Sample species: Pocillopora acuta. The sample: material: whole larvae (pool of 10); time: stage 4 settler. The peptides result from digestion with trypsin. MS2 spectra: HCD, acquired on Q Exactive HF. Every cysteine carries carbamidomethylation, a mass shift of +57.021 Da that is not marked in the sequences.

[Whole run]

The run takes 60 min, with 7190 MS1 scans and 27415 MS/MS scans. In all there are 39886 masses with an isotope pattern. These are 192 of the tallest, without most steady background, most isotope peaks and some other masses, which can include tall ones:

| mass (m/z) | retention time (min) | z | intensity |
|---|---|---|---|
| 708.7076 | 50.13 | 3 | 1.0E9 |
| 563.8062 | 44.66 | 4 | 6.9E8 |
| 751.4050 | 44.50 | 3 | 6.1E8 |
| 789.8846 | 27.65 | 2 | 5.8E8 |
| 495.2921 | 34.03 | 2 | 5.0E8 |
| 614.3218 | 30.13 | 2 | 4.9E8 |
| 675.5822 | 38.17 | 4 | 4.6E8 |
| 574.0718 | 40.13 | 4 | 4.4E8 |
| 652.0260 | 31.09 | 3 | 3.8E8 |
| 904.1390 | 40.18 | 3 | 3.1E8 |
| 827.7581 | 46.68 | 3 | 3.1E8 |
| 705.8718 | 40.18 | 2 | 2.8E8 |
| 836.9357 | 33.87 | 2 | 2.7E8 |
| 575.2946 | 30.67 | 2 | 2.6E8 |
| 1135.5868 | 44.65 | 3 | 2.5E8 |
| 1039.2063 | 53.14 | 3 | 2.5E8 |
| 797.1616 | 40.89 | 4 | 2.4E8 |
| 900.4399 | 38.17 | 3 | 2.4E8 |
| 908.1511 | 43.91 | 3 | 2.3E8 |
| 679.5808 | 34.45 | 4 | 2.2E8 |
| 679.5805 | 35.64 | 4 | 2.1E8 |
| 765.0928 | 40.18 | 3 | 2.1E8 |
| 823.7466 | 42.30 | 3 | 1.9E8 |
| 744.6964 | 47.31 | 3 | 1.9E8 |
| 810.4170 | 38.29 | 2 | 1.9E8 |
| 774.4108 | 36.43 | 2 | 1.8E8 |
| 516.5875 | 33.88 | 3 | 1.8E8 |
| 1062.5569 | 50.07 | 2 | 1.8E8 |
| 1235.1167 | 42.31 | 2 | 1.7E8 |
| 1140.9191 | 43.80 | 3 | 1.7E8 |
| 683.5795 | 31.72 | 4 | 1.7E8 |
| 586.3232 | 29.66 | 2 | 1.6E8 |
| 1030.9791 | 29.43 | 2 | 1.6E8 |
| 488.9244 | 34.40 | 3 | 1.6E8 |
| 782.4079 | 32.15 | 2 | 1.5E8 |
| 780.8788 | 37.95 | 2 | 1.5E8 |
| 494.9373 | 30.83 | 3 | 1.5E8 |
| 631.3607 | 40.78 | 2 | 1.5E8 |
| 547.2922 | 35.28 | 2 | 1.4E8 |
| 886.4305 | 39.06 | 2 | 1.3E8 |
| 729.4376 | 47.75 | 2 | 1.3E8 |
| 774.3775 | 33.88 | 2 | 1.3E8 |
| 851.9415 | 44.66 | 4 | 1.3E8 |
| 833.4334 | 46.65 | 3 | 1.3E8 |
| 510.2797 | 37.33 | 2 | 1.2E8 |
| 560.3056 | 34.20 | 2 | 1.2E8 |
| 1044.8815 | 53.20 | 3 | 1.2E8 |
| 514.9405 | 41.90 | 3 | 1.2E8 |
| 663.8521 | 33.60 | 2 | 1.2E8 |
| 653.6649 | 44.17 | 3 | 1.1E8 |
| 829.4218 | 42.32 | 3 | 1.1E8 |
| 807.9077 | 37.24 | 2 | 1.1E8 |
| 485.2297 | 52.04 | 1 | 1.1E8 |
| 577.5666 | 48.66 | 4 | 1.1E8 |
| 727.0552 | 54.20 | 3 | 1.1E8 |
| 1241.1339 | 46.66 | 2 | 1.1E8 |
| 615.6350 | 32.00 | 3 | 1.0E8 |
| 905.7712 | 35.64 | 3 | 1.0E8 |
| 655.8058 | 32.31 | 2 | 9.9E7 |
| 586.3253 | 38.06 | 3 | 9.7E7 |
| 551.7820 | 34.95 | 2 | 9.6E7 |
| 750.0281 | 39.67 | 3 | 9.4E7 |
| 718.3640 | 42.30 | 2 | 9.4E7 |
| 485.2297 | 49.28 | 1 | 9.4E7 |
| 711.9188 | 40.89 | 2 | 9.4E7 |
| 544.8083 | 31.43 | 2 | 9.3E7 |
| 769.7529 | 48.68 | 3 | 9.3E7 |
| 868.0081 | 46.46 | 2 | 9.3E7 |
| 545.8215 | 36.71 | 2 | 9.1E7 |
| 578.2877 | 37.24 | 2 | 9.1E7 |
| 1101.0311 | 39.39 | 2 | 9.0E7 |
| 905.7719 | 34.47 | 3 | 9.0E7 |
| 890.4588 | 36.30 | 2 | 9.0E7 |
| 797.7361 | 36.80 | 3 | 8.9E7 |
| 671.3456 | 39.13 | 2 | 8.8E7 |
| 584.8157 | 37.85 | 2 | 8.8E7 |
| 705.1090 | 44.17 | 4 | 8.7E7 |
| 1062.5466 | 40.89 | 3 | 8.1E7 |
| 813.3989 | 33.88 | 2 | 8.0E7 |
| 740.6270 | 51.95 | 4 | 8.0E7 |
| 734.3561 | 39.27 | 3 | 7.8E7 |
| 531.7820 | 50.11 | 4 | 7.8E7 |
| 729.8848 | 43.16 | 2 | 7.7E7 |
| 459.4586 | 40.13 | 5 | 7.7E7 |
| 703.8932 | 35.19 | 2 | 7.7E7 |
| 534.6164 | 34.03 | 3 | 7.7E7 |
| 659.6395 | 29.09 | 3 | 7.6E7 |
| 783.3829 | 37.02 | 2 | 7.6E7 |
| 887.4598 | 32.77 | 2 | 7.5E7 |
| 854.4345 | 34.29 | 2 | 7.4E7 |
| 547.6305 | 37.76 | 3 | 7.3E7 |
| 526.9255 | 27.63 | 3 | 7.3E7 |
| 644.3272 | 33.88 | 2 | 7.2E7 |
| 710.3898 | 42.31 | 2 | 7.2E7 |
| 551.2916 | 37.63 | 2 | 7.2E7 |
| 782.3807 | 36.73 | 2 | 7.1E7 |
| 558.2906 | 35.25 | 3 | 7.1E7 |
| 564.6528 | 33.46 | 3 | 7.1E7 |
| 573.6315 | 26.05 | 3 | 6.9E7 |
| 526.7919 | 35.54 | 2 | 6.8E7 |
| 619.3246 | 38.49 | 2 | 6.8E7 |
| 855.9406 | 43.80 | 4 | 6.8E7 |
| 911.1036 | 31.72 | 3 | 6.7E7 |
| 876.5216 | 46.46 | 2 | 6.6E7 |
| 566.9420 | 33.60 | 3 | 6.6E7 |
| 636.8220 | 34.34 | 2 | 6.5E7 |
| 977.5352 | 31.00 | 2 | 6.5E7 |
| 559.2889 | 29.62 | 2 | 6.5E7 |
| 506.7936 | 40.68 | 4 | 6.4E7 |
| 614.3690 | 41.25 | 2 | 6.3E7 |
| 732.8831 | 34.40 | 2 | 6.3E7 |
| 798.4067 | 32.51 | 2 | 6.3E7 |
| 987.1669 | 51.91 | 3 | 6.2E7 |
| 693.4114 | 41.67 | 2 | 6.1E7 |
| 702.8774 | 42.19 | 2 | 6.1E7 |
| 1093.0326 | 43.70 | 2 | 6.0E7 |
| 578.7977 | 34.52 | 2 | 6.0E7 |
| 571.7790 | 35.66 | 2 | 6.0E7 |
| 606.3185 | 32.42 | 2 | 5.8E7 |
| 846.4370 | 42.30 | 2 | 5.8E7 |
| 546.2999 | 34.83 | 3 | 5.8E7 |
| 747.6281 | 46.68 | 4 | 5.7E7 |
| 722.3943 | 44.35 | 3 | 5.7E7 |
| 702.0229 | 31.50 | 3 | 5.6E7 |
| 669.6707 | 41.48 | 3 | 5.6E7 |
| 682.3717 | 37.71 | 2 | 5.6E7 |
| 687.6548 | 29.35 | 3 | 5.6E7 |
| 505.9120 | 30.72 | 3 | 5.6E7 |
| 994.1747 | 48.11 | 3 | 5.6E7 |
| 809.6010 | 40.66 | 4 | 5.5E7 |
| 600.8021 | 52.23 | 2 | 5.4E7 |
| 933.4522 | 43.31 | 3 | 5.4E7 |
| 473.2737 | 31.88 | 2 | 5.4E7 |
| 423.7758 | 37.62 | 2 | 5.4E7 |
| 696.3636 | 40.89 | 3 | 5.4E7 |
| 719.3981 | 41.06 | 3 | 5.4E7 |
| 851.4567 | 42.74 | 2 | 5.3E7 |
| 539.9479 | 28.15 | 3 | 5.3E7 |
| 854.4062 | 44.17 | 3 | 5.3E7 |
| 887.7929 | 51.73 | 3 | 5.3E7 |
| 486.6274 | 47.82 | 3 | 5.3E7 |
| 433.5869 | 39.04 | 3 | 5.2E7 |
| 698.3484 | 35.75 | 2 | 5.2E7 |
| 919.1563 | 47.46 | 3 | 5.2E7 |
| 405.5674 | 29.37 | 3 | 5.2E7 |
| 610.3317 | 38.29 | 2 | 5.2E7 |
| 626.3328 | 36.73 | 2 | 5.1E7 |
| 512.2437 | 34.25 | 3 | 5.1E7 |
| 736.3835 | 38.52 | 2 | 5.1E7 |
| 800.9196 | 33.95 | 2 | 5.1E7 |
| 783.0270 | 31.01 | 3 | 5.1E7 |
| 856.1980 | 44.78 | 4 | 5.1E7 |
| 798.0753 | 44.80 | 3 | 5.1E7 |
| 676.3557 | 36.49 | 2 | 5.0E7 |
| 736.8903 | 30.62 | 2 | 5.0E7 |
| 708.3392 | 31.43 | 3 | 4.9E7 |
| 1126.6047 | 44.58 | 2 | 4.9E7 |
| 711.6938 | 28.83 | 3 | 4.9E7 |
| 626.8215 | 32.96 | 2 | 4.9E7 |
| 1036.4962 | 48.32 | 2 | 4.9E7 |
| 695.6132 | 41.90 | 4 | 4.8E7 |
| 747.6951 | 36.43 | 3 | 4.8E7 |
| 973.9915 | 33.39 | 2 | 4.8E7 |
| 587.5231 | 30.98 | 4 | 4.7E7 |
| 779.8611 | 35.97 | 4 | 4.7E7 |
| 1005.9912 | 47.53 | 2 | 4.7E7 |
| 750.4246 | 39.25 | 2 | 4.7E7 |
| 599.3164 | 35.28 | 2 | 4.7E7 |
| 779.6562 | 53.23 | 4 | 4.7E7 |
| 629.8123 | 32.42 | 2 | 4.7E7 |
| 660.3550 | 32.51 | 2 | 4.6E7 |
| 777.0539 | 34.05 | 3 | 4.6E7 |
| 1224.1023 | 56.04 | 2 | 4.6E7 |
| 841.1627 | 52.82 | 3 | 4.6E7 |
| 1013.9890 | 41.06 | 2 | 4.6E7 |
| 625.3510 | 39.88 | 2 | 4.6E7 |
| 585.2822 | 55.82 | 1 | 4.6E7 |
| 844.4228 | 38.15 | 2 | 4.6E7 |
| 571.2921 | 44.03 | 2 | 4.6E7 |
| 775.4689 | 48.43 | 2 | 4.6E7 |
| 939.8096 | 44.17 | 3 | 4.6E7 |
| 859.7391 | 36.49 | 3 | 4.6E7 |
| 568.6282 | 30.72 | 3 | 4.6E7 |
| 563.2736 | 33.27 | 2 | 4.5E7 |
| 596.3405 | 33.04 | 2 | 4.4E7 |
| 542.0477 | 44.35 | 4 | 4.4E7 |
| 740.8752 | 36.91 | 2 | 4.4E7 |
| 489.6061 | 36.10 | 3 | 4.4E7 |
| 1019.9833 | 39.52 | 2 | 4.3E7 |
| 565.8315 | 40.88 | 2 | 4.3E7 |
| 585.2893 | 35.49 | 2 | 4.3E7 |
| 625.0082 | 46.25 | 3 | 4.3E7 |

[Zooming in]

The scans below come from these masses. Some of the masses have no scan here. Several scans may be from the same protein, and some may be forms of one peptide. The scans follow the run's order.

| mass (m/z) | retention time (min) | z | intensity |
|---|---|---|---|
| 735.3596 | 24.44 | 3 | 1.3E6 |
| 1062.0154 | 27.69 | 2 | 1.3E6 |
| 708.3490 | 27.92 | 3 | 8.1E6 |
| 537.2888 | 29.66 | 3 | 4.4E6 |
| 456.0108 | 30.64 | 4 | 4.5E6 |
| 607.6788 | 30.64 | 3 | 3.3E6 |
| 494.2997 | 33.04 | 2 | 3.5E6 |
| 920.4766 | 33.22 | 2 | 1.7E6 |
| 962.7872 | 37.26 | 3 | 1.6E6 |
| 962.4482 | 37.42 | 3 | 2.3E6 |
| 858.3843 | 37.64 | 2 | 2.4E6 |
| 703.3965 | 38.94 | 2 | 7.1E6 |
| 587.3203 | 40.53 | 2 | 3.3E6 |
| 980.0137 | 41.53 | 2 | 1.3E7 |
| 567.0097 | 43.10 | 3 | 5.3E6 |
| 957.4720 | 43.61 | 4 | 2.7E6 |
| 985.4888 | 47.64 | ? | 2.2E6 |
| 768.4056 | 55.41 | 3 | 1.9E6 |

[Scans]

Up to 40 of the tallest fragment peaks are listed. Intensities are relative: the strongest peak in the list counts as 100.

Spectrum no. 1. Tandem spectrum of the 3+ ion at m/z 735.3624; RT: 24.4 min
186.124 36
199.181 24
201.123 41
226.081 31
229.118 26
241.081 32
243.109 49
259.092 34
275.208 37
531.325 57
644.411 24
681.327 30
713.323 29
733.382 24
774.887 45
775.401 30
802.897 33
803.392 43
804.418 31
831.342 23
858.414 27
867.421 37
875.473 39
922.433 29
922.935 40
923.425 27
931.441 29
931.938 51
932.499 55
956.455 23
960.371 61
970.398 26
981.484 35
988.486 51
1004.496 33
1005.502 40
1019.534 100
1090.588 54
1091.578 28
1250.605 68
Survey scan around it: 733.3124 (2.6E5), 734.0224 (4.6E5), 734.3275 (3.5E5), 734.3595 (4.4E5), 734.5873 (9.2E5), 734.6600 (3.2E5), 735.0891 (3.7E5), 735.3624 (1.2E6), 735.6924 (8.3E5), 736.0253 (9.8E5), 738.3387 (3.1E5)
Fragment ions: 275.208 [y2 +KK] | 932.499 [y9] | 1019.534 [y10 +S] | 1250.605 [y12 +CA] | 774.887 [y15 2+ +GLQ] | 981.484 [y19 2+] | 243.109 [b2 +NQ] | 713.323 [b7] | 681.327 [y13-NH3 2+] | 226.081 [b2-NH3]
Match: NQGENLGLQCASGSDADLVKK
Chance of being right: 90%
From: SCP domain-containing protein (pdam_00009144, A0A3M6U7Z6, Pocillopora damicornis)

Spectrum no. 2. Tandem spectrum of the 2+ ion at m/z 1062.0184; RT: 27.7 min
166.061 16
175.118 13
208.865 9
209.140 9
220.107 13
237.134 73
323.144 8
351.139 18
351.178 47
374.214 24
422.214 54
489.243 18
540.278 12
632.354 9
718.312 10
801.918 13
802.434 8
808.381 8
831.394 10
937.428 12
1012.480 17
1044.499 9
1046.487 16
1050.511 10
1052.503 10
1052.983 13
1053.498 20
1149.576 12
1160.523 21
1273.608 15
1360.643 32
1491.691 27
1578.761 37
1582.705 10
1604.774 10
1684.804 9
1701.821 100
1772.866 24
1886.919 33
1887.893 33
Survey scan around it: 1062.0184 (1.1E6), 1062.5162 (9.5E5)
Fragment ions: 175.118 [y1 +R] | 374.214 [y3 +AQ] | 489.243 [y4 +D] | 718.312 [y6 +ND] | 831.394 [y7 +L] | 1046.487 [y9 +SQ] | 1160.523 [y10 +N] | 1273.608 [y11 +L] | 1360.643 [y12 +S] | 1491.691 [y13 +M] | 1604.774 [y14 +I] | 1701.821 [y15 +P] | 1772.866 [y16 +A] | 1886.919 [y17 +N] | 1012.480 [y18 2+ +H] | 237.134 [b2 +VH] | 351.178 [b3 +N] | 422.214 [b4 +A] | 632.354 [b6 +PI] | 1684.804 [y15-NH3] | 209.140 [a2] | 1053.498 [precursor-NH3 2+] | 323.144 [int. HNA]
Match: VHNAPIMSLNSQLNDDAQR
Chance of being right: 99%
From: SCP domain-containing protein (pdam_00009144, A0A3M6U7Z6, Pocillopora damicornis)

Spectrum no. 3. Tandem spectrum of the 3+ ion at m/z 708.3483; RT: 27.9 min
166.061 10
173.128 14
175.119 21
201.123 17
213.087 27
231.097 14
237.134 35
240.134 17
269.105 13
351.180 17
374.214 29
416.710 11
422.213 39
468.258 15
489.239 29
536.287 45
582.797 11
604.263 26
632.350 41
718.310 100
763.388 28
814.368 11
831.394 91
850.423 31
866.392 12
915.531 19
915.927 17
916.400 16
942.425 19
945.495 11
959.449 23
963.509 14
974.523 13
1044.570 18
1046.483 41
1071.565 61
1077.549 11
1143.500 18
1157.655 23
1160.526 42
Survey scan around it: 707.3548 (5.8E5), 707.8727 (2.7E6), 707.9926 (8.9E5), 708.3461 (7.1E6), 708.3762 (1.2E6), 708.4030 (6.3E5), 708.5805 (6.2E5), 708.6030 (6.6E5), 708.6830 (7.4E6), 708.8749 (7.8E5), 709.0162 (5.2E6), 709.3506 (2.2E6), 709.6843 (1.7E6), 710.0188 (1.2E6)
The same neutral mass as scan 2, in a different charge state and at about the same time. Shared peaks include scan 2's b6, y1, y3, y4, y6, y7, y9 and y10.
Fragment ions: 175.119 [y1 +R] | 374.214 [y3 +AQ] | 489.239 [y4 +D] | 604.263 [y5 +D] | 718.310 [y6 +N] | 831.394 [y7 +L] | 959.449 [y8 +Q] | 1046.483 [y9 +S] | 1160.526 [y10 +N] | 237.134 [b2 +VH] | 351.180 [b3 +N] | 422.213 [b4 +A] | 632.350 [b6 +PI] | 763.388 [b7 +M] | 850.423 [b8 +S] | 963.509 [b9 +L] | 1077.549 [b10 +N] | 582.797 [b11 2+ +S] | 814.368 [y7-NH3] | 942.425 [y8-NH3] | 1143.500 [y10-NH3] | 416.710 [b8-H2O 2+] | 945.495 [b9-H2O] | 173.128 [int. SL-CO] | 201.123 [int. SL]
Match: VHNAPIMSLNSQLNDDAQR
Chance of being right: 99%
From: SCP domain-containing protein (pdam_00009144, A0A3M6U7Z6, Pocillopora damicornis)

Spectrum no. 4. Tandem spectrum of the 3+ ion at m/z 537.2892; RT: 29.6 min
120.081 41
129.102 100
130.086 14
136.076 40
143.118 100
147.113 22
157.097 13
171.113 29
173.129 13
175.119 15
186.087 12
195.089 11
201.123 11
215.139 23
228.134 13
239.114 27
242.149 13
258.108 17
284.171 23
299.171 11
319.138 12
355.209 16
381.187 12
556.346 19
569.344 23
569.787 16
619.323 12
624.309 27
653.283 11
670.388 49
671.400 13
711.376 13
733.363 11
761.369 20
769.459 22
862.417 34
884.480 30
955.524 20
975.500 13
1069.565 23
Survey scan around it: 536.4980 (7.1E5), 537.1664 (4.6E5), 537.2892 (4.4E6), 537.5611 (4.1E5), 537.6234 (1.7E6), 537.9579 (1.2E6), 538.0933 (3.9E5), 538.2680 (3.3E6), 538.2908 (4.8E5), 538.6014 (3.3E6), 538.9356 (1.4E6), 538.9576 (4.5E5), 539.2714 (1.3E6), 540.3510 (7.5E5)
Fragment ions: 147.113 [y1 +K] | 284.171 [y2 +H] | 355.209 [y3 +A] | 569.344 [y5 +TL] | 670.388 [y6 +T] | 769.459 [y7 +V] | 884.480 [y8 +D] | 955.524 [y9 +A] | 1069.565 [y10 +N] | 171.113 [b2 +GL] | 299.171 [b3 +Q] | 129.102 [y1-H2O] | 130.086 [y1-NH3] | 711.376 [y13-H2O 2+] | 143.118 [a2] | 173.129 [int. VT-CO] | 186.087 [int. NA] | 201.123 [int. VT] | 215.139 [int. TL] | 228.134 [int. IN] | 242.149 [int. LQ] | 258.108 [int. QE]
Match: GLQEINADVTTLAHK
Chance of being right: 99%
From: Dihydrolipoamide acetyltransferase component of pyruvate dehydrogenase complex (pdam_00011782, A0A3M6U299, Pocillopora damicornis)
Likely interfering peptide: GVNGFYITHGFSGTR (3+, m/z 538.27): 157.097 [b2] | 175.119 [y1] | 624.309 [y6] | 761.369 [y7] | 862.417 [y8] | 975.500 [y9]

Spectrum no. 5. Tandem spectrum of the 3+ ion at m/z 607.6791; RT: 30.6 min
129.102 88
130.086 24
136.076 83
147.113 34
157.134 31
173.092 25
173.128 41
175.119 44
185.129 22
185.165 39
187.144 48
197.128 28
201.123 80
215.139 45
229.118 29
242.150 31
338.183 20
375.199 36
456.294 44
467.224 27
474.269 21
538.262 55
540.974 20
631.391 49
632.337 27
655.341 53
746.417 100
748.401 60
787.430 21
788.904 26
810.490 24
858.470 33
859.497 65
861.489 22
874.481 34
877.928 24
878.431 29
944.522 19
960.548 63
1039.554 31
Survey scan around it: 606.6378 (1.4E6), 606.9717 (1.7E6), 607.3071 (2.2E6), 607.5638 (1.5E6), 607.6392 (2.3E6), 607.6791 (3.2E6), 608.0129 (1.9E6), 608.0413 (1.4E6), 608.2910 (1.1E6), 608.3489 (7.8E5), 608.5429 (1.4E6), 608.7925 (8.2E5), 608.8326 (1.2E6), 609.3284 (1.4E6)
Fragment ions: 147.113 [y1 +K] | 631.391 [y5] | 746.417 [y6 +D] | 859.497 [y7 +L] | 960.548 [y8 +T] | 540.974 [y14 3+] | 201.123 [b2 +SI] | 338.183 [b3 +H] | 467.224 [b4 +E] | 538.262 [b5 +A] | 748.401 [b7 +PL] | 861.489 [b8 +L] | 129.102 [y1-H2O] | 130.086 [y1-NH3] | 944.522 [b9-H2O] | 173.128 [a2] | 187.144 [int. LT-CO] | 197.128 [int. LT-H2O] | 215.139 [int. LT] | 229.118 [int. LD]
Match: SIHEAPLLTLDTNLRK
Chance of being right: 99%
From: SCP domain-containing protein (pdam_00009144, A0A3M6U7Z6, Pocillopora damicornis)

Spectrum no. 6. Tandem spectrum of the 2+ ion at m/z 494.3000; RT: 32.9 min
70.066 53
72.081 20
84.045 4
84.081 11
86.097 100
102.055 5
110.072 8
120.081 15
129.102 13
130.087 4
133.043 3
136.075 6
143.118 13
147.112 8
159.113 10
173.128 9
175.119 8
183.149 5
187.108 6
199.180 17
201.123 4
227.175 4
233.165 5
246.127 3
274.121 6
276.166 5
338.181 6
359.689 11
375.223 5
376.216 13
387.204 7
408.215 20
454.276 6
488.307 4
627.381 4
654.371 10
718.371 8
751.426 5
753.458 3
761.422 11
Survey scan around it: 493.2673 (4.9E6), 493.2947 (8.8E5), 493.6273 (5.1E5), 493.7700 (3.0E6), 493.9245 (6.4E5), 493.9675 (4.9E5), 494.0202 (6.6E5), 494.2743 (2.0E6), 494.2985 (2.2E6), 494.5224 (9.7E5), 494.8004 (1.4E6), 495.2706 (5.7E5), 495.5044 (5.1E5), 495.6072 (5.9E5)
Fragment ions: 147.112 [y1 +K] | 375.223 [y3 +VE] | 488.307 [y4 +I] | 761.422 [y6 +CI] | 227.175 [b2 +LL] | 387.204 [b3 +C] | 129.102 [y1-H2O] | 130.087 [y1-NH3] | 199.180 [a2] | 72.081 [immonium V] | 84.045 [immonium E-H2O] | 84.081 [immonium K-NH3] | 86.097 [immonium L/I] | 102.055 [immonium E] | 133.043 [immonium C(cam)]
Match: LLCIIVEK
Chance of being right: 99%
From: Dihydrolipoamide acetyltransferase component of pyruvate dehydrogenase complex (pdam_00011782, A0A3M6U299, Pocillopora damicornis)

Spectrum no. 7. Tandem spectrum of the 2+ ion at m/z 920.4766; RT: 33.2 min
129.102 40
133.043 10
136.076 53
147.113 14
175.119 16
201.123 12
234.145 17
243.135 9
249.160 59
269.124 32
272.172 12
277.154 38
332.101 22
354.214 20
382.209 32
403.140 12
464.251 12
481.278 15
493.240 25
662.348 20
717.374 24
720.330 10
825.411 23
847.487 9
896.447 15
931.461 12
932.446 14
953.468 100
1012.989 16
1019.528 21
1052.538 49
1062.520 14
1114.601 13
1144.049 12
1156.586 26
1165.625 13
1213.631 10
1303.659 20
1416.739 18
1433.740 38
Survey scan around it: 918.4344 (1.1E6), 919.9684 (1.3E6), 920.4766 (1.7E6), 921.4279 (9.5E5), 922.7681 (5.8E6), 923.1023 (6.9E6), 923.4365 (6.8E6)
Fragment ions: 147.113 [y1 +K] | 234.145 [y2 +S] | 662.348 [y6] | 825.411 [y7 +Y] | 896.447 [y8 +A] | 953.468 [y9 +G] | 1052.538 [y10 +V] | 1165.625 [y11 +L] | 1433.740 [y14 +PGN] | 717.374 [y14 2+] | 277.154 [b2 +YL] | 129.102 [y1-H2O] | 249.160 [a2] | 243.135 [int. LE] | 269.124 [int. PGN] | 382.209 [int. PGNL] | 481.278 [int. PGNLV] | 136.076 [immonium Y]
Match: YLEPGNLVGAYSQNVSK selected as M+1
Chance of being right: 90%
From: SCP domain-containing protein (pdam_00009144, A0A3M6U7Z6, Pocillopora damicornis)

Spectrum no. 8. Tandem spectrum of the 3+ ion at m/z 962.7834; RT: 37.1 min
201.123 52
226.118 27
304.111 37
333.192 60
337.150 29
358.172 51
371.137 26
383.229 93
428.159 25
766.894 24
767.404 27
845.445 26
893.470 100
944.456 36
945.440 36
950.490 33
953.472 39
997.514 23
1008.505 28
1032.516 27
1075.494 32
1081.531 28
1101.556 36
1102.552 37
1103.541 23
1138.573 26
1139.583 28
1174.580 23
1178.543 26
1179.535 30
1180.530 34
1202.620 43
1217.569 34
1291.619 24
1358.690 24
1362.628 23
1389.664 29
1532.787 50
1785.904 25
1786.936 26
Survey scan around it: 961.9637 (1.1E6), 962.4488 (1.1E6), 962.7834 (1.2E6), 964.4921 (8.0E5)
Fragment ions: 333.192 [y2 +WK] | 1202.620 [y10] | 1532.787 [y14] | 766.894 [y14 2+] | 1785.904 [y17 +PGV] | 893.470 [y17 2+] | 950.490 [y18 2+ +N] | 1081.531 [y20 2+ +FD] | 1138.573 [y21 2+ +N] | 371.137 [b3-H2O] | 428.159 [b4-H2O] | 201.123 [a2]
Match: EVCGYNFDNPGVSSGVTGHFTQVVWK selected as M+2
Chance of being right: 85%
From: SCP domain-containing protein (pdam_00009144, A0A3M6U7Z6, Pocillopora damicornis)

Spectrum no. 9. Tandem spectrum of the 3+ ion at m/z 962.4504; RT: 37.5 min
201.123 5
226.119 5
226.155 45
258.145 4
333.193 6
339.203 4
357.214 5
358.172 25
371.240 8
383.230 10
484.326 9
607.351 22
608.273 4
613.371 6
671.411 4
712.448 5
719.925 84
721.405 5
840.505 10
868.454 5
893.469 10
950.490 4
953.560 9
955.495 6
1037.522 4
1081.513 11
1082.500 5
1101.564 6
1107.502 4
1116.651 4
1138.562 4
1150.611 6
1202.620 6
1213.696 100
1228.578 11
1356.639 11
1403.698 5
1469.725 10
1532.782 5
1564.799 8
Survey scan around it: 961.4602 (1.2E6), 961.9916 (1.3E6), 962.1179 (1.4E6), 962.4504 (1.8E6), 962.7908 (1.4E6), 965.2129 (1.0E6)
Fragment ions: 333.193 [y2 +WK] | 1202.620 [y10] | 1532.782 [y14] | 893.469 [y17 2+ +PGV] | 950.490 [y18 2+ +N] | 1138.562 [y21 2+ +NFD] | 201.123 [a2]
Match: EVCGYNFDNPGVSSGVTGHFTQVVWK selected as M+1
Chance of being right: 90%
From: SCP domain-containing protein (pdam_00009144, A0A3M6U7Z6, Pocillopora damicornis)

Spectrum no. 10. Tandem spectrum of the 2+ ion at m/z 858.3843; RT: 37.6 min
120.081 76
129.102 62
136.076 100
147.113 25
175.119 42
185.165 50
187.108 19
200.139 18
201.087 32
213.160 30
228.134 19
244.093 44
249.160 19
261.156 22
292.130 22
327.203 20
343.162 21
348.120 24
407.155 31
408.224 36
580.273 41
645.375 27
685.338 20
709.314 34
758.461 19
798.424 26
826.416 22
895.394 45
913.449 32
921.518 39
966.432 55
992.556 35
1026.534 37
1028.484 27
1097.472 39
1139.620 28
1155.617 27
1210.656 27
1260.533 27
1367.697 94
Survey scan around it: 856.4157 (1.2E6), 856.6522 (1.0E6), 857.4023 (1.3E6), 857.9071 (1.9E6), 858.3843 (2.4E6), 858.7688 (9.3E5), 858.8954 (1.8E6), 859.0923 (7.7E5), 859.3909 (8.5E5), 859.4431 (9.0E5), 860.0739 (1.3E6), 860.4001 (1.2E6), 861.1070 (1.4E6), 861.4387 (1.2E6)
Fragment ions: 147.113 [y1 +K] | 261.156 [y3 +GG] | 408.224 [y4 +F] | 580.273 [y6 +GD] | 709.314 [y7 +E] | 895.394 [y8 +W] | 966.432 [y9 +A] | 1097.472 [y10 +M] | 1260.533 [y11 +Y] | 213.160 [b2 +LV] | 327.203 [b3 +N] | 129.102 [y1-H2O] | 187.108 [y2-NH3] | 185.165 [a2] | 244.093 [int. NE] | 343.162 [int. VNE] | 407.155 [int. NEY] | 120.081 [immonium F] | 136.076 [immonium Y]
Match: LVNEYMAWEGDFGGK
Chance of being right: 90%
From: THUMP domain-containing protein (pdam_00015961, A0A3M6THB3, Pocillopora damicornis)

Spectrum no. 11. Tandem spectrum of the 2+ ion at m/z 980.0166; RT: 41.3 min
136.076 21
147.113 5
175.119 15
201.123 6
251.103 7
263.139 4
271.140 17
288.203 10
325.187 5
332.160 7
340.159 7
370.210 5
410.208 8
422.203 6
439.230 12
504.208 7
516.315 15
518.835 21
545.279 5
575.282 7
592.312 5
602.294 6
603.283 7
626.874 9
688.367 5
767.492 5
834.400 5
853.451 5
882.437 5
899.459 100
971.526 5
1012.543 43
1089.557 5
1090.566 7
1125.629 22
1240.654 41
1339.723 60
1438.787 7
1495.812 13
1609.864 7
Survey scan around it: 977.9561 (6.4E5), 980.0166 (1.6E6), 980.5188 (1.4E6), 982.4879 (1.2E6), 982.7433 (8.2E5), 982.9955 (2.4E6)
Fragment ions: no assignments
Match: not identified

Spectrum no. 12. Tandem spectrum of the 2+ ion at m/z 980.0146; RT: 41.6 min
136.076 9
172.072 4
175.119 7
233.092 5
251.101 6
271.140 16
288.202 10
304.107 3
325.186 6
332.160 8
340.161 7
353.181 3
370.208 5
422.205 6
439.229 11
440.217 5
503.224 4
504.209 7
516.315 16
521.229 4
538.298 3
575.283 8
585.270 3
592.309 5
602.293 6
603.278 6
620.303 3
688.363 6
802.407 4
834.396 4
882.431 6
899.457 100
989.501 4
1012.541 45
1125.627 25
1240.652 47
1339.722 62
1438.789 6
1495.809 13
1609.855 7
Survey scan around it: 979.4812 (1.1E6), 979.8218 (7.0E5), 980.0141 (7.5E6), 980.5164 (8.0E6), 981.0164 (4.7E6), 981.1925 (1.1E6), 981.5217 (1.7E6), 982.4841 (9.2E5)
Fragment ions: no assignments
Match: unknown

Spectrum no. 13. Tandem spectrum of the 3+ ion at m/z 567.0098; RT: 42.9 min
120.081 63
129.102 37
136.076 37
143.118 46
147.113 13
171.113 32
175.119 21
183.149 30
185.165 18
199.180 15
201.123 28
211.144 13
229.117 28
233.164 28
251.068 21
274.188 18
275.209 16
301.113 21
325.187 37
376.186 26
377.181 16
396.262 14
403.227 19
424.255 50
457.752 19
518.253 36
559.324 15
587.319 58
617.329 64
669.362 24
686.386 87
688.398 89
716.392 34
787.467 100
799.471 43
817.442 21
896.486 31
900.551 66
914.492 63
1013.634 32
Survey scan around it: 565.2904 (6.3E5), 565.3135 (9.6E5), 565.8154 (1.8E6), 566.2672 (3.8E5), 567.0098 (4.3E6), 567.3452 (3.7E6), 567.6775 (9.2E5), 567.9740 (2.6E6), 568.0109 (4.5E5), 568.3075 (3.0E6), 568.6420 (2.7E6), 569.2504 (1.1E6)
Fragment ions: 147.113 [y1 +K] | 275.209 [y2 +K] | 688.398 [y6] | 787.467 [y7 +V] | 900.551 [y8 +I] | 1013.634 [y9 +I] | 211.144 [b2 +PL] | 325.187 [b3 +N] | 424.255 [b4 +V] | 587.319 [b5 +Y] | 686.386 [b6 +V] | 799.471 [b7 +I] | 129.102 [y1-H2O] | 669.362 [b6-NH3] | 183.149 [a2] | 396.262 [a4] | 559.324 [a5] | 143.118 [int. VA-CO] | 171.113 [int. VA] | 201.123 [int. DL-CO] | 229.117 [int. DL] | 301.113 [int. AND] | 377.181 [int. NVY] | 136.076 [immonium Y]
Match: PLNVYVIIVANDLKK
Chance of being right: 99%
From: SCP domain-containing protein (pdam_00009144, A0A3M6U7Z6, Pocillopora damicornis)

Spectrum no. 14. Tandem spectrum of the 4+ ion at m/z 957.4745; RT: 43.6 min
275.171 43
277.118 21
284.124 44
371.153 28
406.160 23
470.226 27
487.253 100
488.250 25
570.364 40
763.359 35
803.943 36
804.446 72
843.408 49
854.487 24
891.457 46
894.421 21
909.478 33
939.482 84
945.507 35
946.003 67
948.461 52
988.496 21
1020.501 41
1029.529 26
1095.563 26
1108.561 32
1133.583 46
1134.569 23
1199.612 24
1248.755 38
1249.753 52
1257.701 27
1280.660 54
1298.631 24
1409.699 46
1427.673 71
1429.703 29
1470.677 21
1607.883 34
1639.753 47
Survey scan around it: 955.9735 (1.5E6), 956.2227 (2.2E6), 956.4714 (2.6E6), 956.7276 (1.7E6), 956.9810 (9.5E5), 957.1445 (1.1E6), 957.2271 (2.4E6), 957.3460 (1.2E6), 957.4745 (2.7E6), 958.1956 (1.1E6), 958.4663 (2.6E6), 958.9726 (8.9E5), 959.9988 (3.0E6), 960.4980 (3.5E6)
Fragment ions: no assignments
Match: unassigned

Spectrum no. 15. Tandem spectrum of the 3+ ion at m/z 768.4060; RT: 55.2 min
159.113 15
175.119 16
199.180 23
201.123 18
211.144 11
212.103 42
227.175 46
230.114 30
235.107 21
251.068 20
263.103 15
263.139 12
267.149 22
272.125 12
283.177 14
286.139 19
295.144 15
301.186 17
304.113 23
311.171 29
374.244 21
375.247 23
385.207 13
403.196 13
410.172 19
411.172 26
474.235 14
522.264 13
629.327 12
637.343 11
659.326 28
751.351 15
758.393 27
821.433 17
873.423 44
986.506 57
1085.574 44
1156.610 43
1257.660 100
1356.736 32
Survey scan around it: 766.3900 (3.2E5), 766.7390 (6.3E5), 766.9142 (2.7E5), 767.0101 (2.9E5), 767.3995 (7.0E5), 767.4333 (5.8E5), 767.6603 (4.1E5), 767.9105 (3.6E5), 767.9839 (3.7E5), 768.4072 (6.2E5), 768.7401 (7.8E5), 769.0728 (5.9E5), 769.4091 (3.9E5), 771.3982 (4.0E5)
Fragment ions: 175.119 [y1 +R] | 522.264 [y4 +AFE] | 659.326 [y5 +H] | 758.393 [y6 +V] | 873.423 [y7 +D] | 986.506 [y8 +L] | 1085.574 [y9 +V] | 1156.610 [y10 +A] | 1257.660 [y11 +T] | 629.327 [y11 2+] | 1356.736 [y12 +V] | 821.433 [y15 2+ +GDL] | 230.114 [b3 +AAS] | 212.103 [b3-H2O] | 311.171 [b4-H2O] | 474.235 [b5-H2O] | 201.123 [int. VT] | 235.107 [int. YA] | 263.139 [int. VY] | 272.125 [int. VGD] | 286.139 [int. GDL] | 385.207 [int. VGDL]
Match: AASVYAVGDLVTAVLDVHAFER
Chance of being right: 99%
From: cAMP-dependent protein kinase type II regulatory subunit (pdam_00018522, A0A3M6TBR5, Pocillopora damicornis)

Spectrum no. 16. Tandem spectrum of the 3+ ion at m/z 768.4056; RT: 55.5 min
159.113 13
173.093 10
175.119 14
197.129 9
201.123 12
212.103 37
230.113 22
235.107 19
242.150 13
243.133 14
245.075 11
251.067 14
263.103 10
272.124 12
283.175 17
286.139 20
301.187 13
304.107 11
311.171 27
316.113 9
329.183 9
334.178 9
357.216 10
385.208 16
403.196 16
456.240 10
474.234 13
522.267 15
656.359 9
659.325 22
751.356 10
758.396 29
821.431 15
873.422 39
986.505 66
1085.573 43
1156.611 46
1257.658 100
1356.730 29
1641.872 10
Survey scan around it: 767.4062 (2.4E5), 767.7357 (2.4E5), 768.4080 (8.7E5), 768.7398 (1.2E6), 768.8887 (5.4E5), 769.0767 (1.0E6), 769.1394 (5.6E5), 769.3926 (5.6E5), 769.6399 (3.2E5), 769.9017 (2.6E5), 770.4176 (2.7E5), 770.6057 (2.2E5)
Same precursor as scan 15 and at about the same time. Recurring here: that scan's y6, y7, y8, y9, y10, y11, y12 and y15 2+.
Fragment ions: 175.119 [y1 +R] | 522.267 [y4 +AFE] | 659.325 [y5 +H] | 758.396 [y6 +V] | 873.422 [y7 +D] | 986.505 [y8 +L] | 1085.573 [y9 +V] | 1156.611 [y10 +A] | 1257.658 [y11 +T] | 1356.730 [y12 +V] | 1641.872 [y15 +GDL] | 821.431 [y15 2+] | 230.113 [b3 +AAS] | 329.183 [b4 +V] | 212.103 [b3-H2O] | 311.171 [b4-H2O] | 474.234 [b5-H2O] | 301.187 [a4] | 173.093 [int. TA] | 201.123 [int. VT] | 235.107 [int. YA] | 272.124 [int. VGD] | 286.139 [int. GDL] | 334.178 [int. VYA] | 385.208 [int. VGDL]
Match: AASVYAVGDLVTAVLDVHAFER
Chance of being right: 99%
From: cAMP-dependent protein kinase type II regulatory subunit (pdam_00018522, A0A3M6TBR5, Pocillopora damicornis)

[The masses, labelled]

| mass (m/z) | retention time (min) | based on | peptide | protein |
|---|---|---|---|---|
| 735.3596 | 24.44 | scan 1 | NQGENLGLQCASGSDADLVKK | SCP domain-containing protein (A0A3M6U7Z6) |
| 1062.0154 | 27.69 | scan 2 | VHNAPIMSLNSQLNDDAQR | SCP domain-containing protein (A0A3M6U7Z6) |
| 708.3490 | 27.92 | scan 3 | VHNAPIMSLNSQLNDDAQR | SCP domain-containing protein (A0A3M6U7Z6) |
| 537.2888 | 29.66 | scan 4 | GLQEINADVTTLAHK | Dihydrolipoamide acetyltransferase component of pyruvate dehydrogenase complex (A0A3M6U299) |
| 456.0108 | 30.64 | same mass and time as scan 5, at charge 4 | SIHEAPLLTLDTNLRK | SCP domain-containing protein (A0A3M6U7Z6) |
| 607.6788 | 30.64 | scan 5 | SIHEAPLLTLDTNLRK | SCP domain-containing protein (A0A3M6U7Z6) |
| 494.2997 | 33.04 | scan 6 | LLCIIVEK | Dihydrolipoamide acetyltransferase component of pyruvate dehydrogenase complex (A0A3M6U299) |
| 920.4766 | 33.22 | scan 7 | YLEPGNLVGAYSQNVSK selected as M+1 | SCP domain-containing protein (A0A3M6U7Z6) |
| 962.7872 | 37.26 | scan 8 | EVCGYNFDNPGVSSGVTGHFTQVVWK selected as M+2 | SCP domain-containing protein (A0A3M6U7Z6) |
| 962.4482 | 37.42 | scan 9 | EVCGYNFDNPGVSSGVTGHFTQVVWK selected as M+1 | SCP domain-containing protein (A0A3M6U7Z6) |
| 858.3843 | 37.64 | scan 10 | LVNEYMAWEGDFGGK | THUMP domain-containing protein (A0A3M6THB3) |
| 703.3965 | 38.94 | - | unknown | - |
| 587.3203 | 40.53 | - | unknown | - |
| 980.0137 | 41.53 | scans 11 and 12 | unknown | - |
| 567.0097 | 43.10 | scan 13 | PLNVYVIIVANDLKK | SCP domain-containing protein (A0A3M6U7Z6) |
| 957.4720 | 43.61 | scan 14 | unknown | - |
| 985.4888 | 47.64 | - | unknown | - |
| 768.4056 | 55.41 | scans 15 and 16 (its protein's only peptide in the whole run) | AASVYAVGDLVTAVLDVHAFER | cAMP-dependent protein kinase type II regulatory subunit (A0A3M6TBR5) (rests on one peptide) |

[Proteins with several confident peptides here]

- Scans 1, 2, 3, 5, 7, 8, 9 and 13: 6 peptides of SCP domain-containing protein (pdam_00009144, A0A3M6U7Z6, Pocillopora damicornis). These scans cover residues 152-166, 502-520, 539-559, 567-592, 623-639 and 1054-1069 of its 1219 residues.
- Scans 4 and 6: 2 peptides of Dihydrolipoamide acetyltransferase component of pyruvate dehydrogenase complex (pdam_00011782, A0A3M6U299, Pocillopora damicornis). These scans cover residues 142-149 and 170-184 of its 285 residues.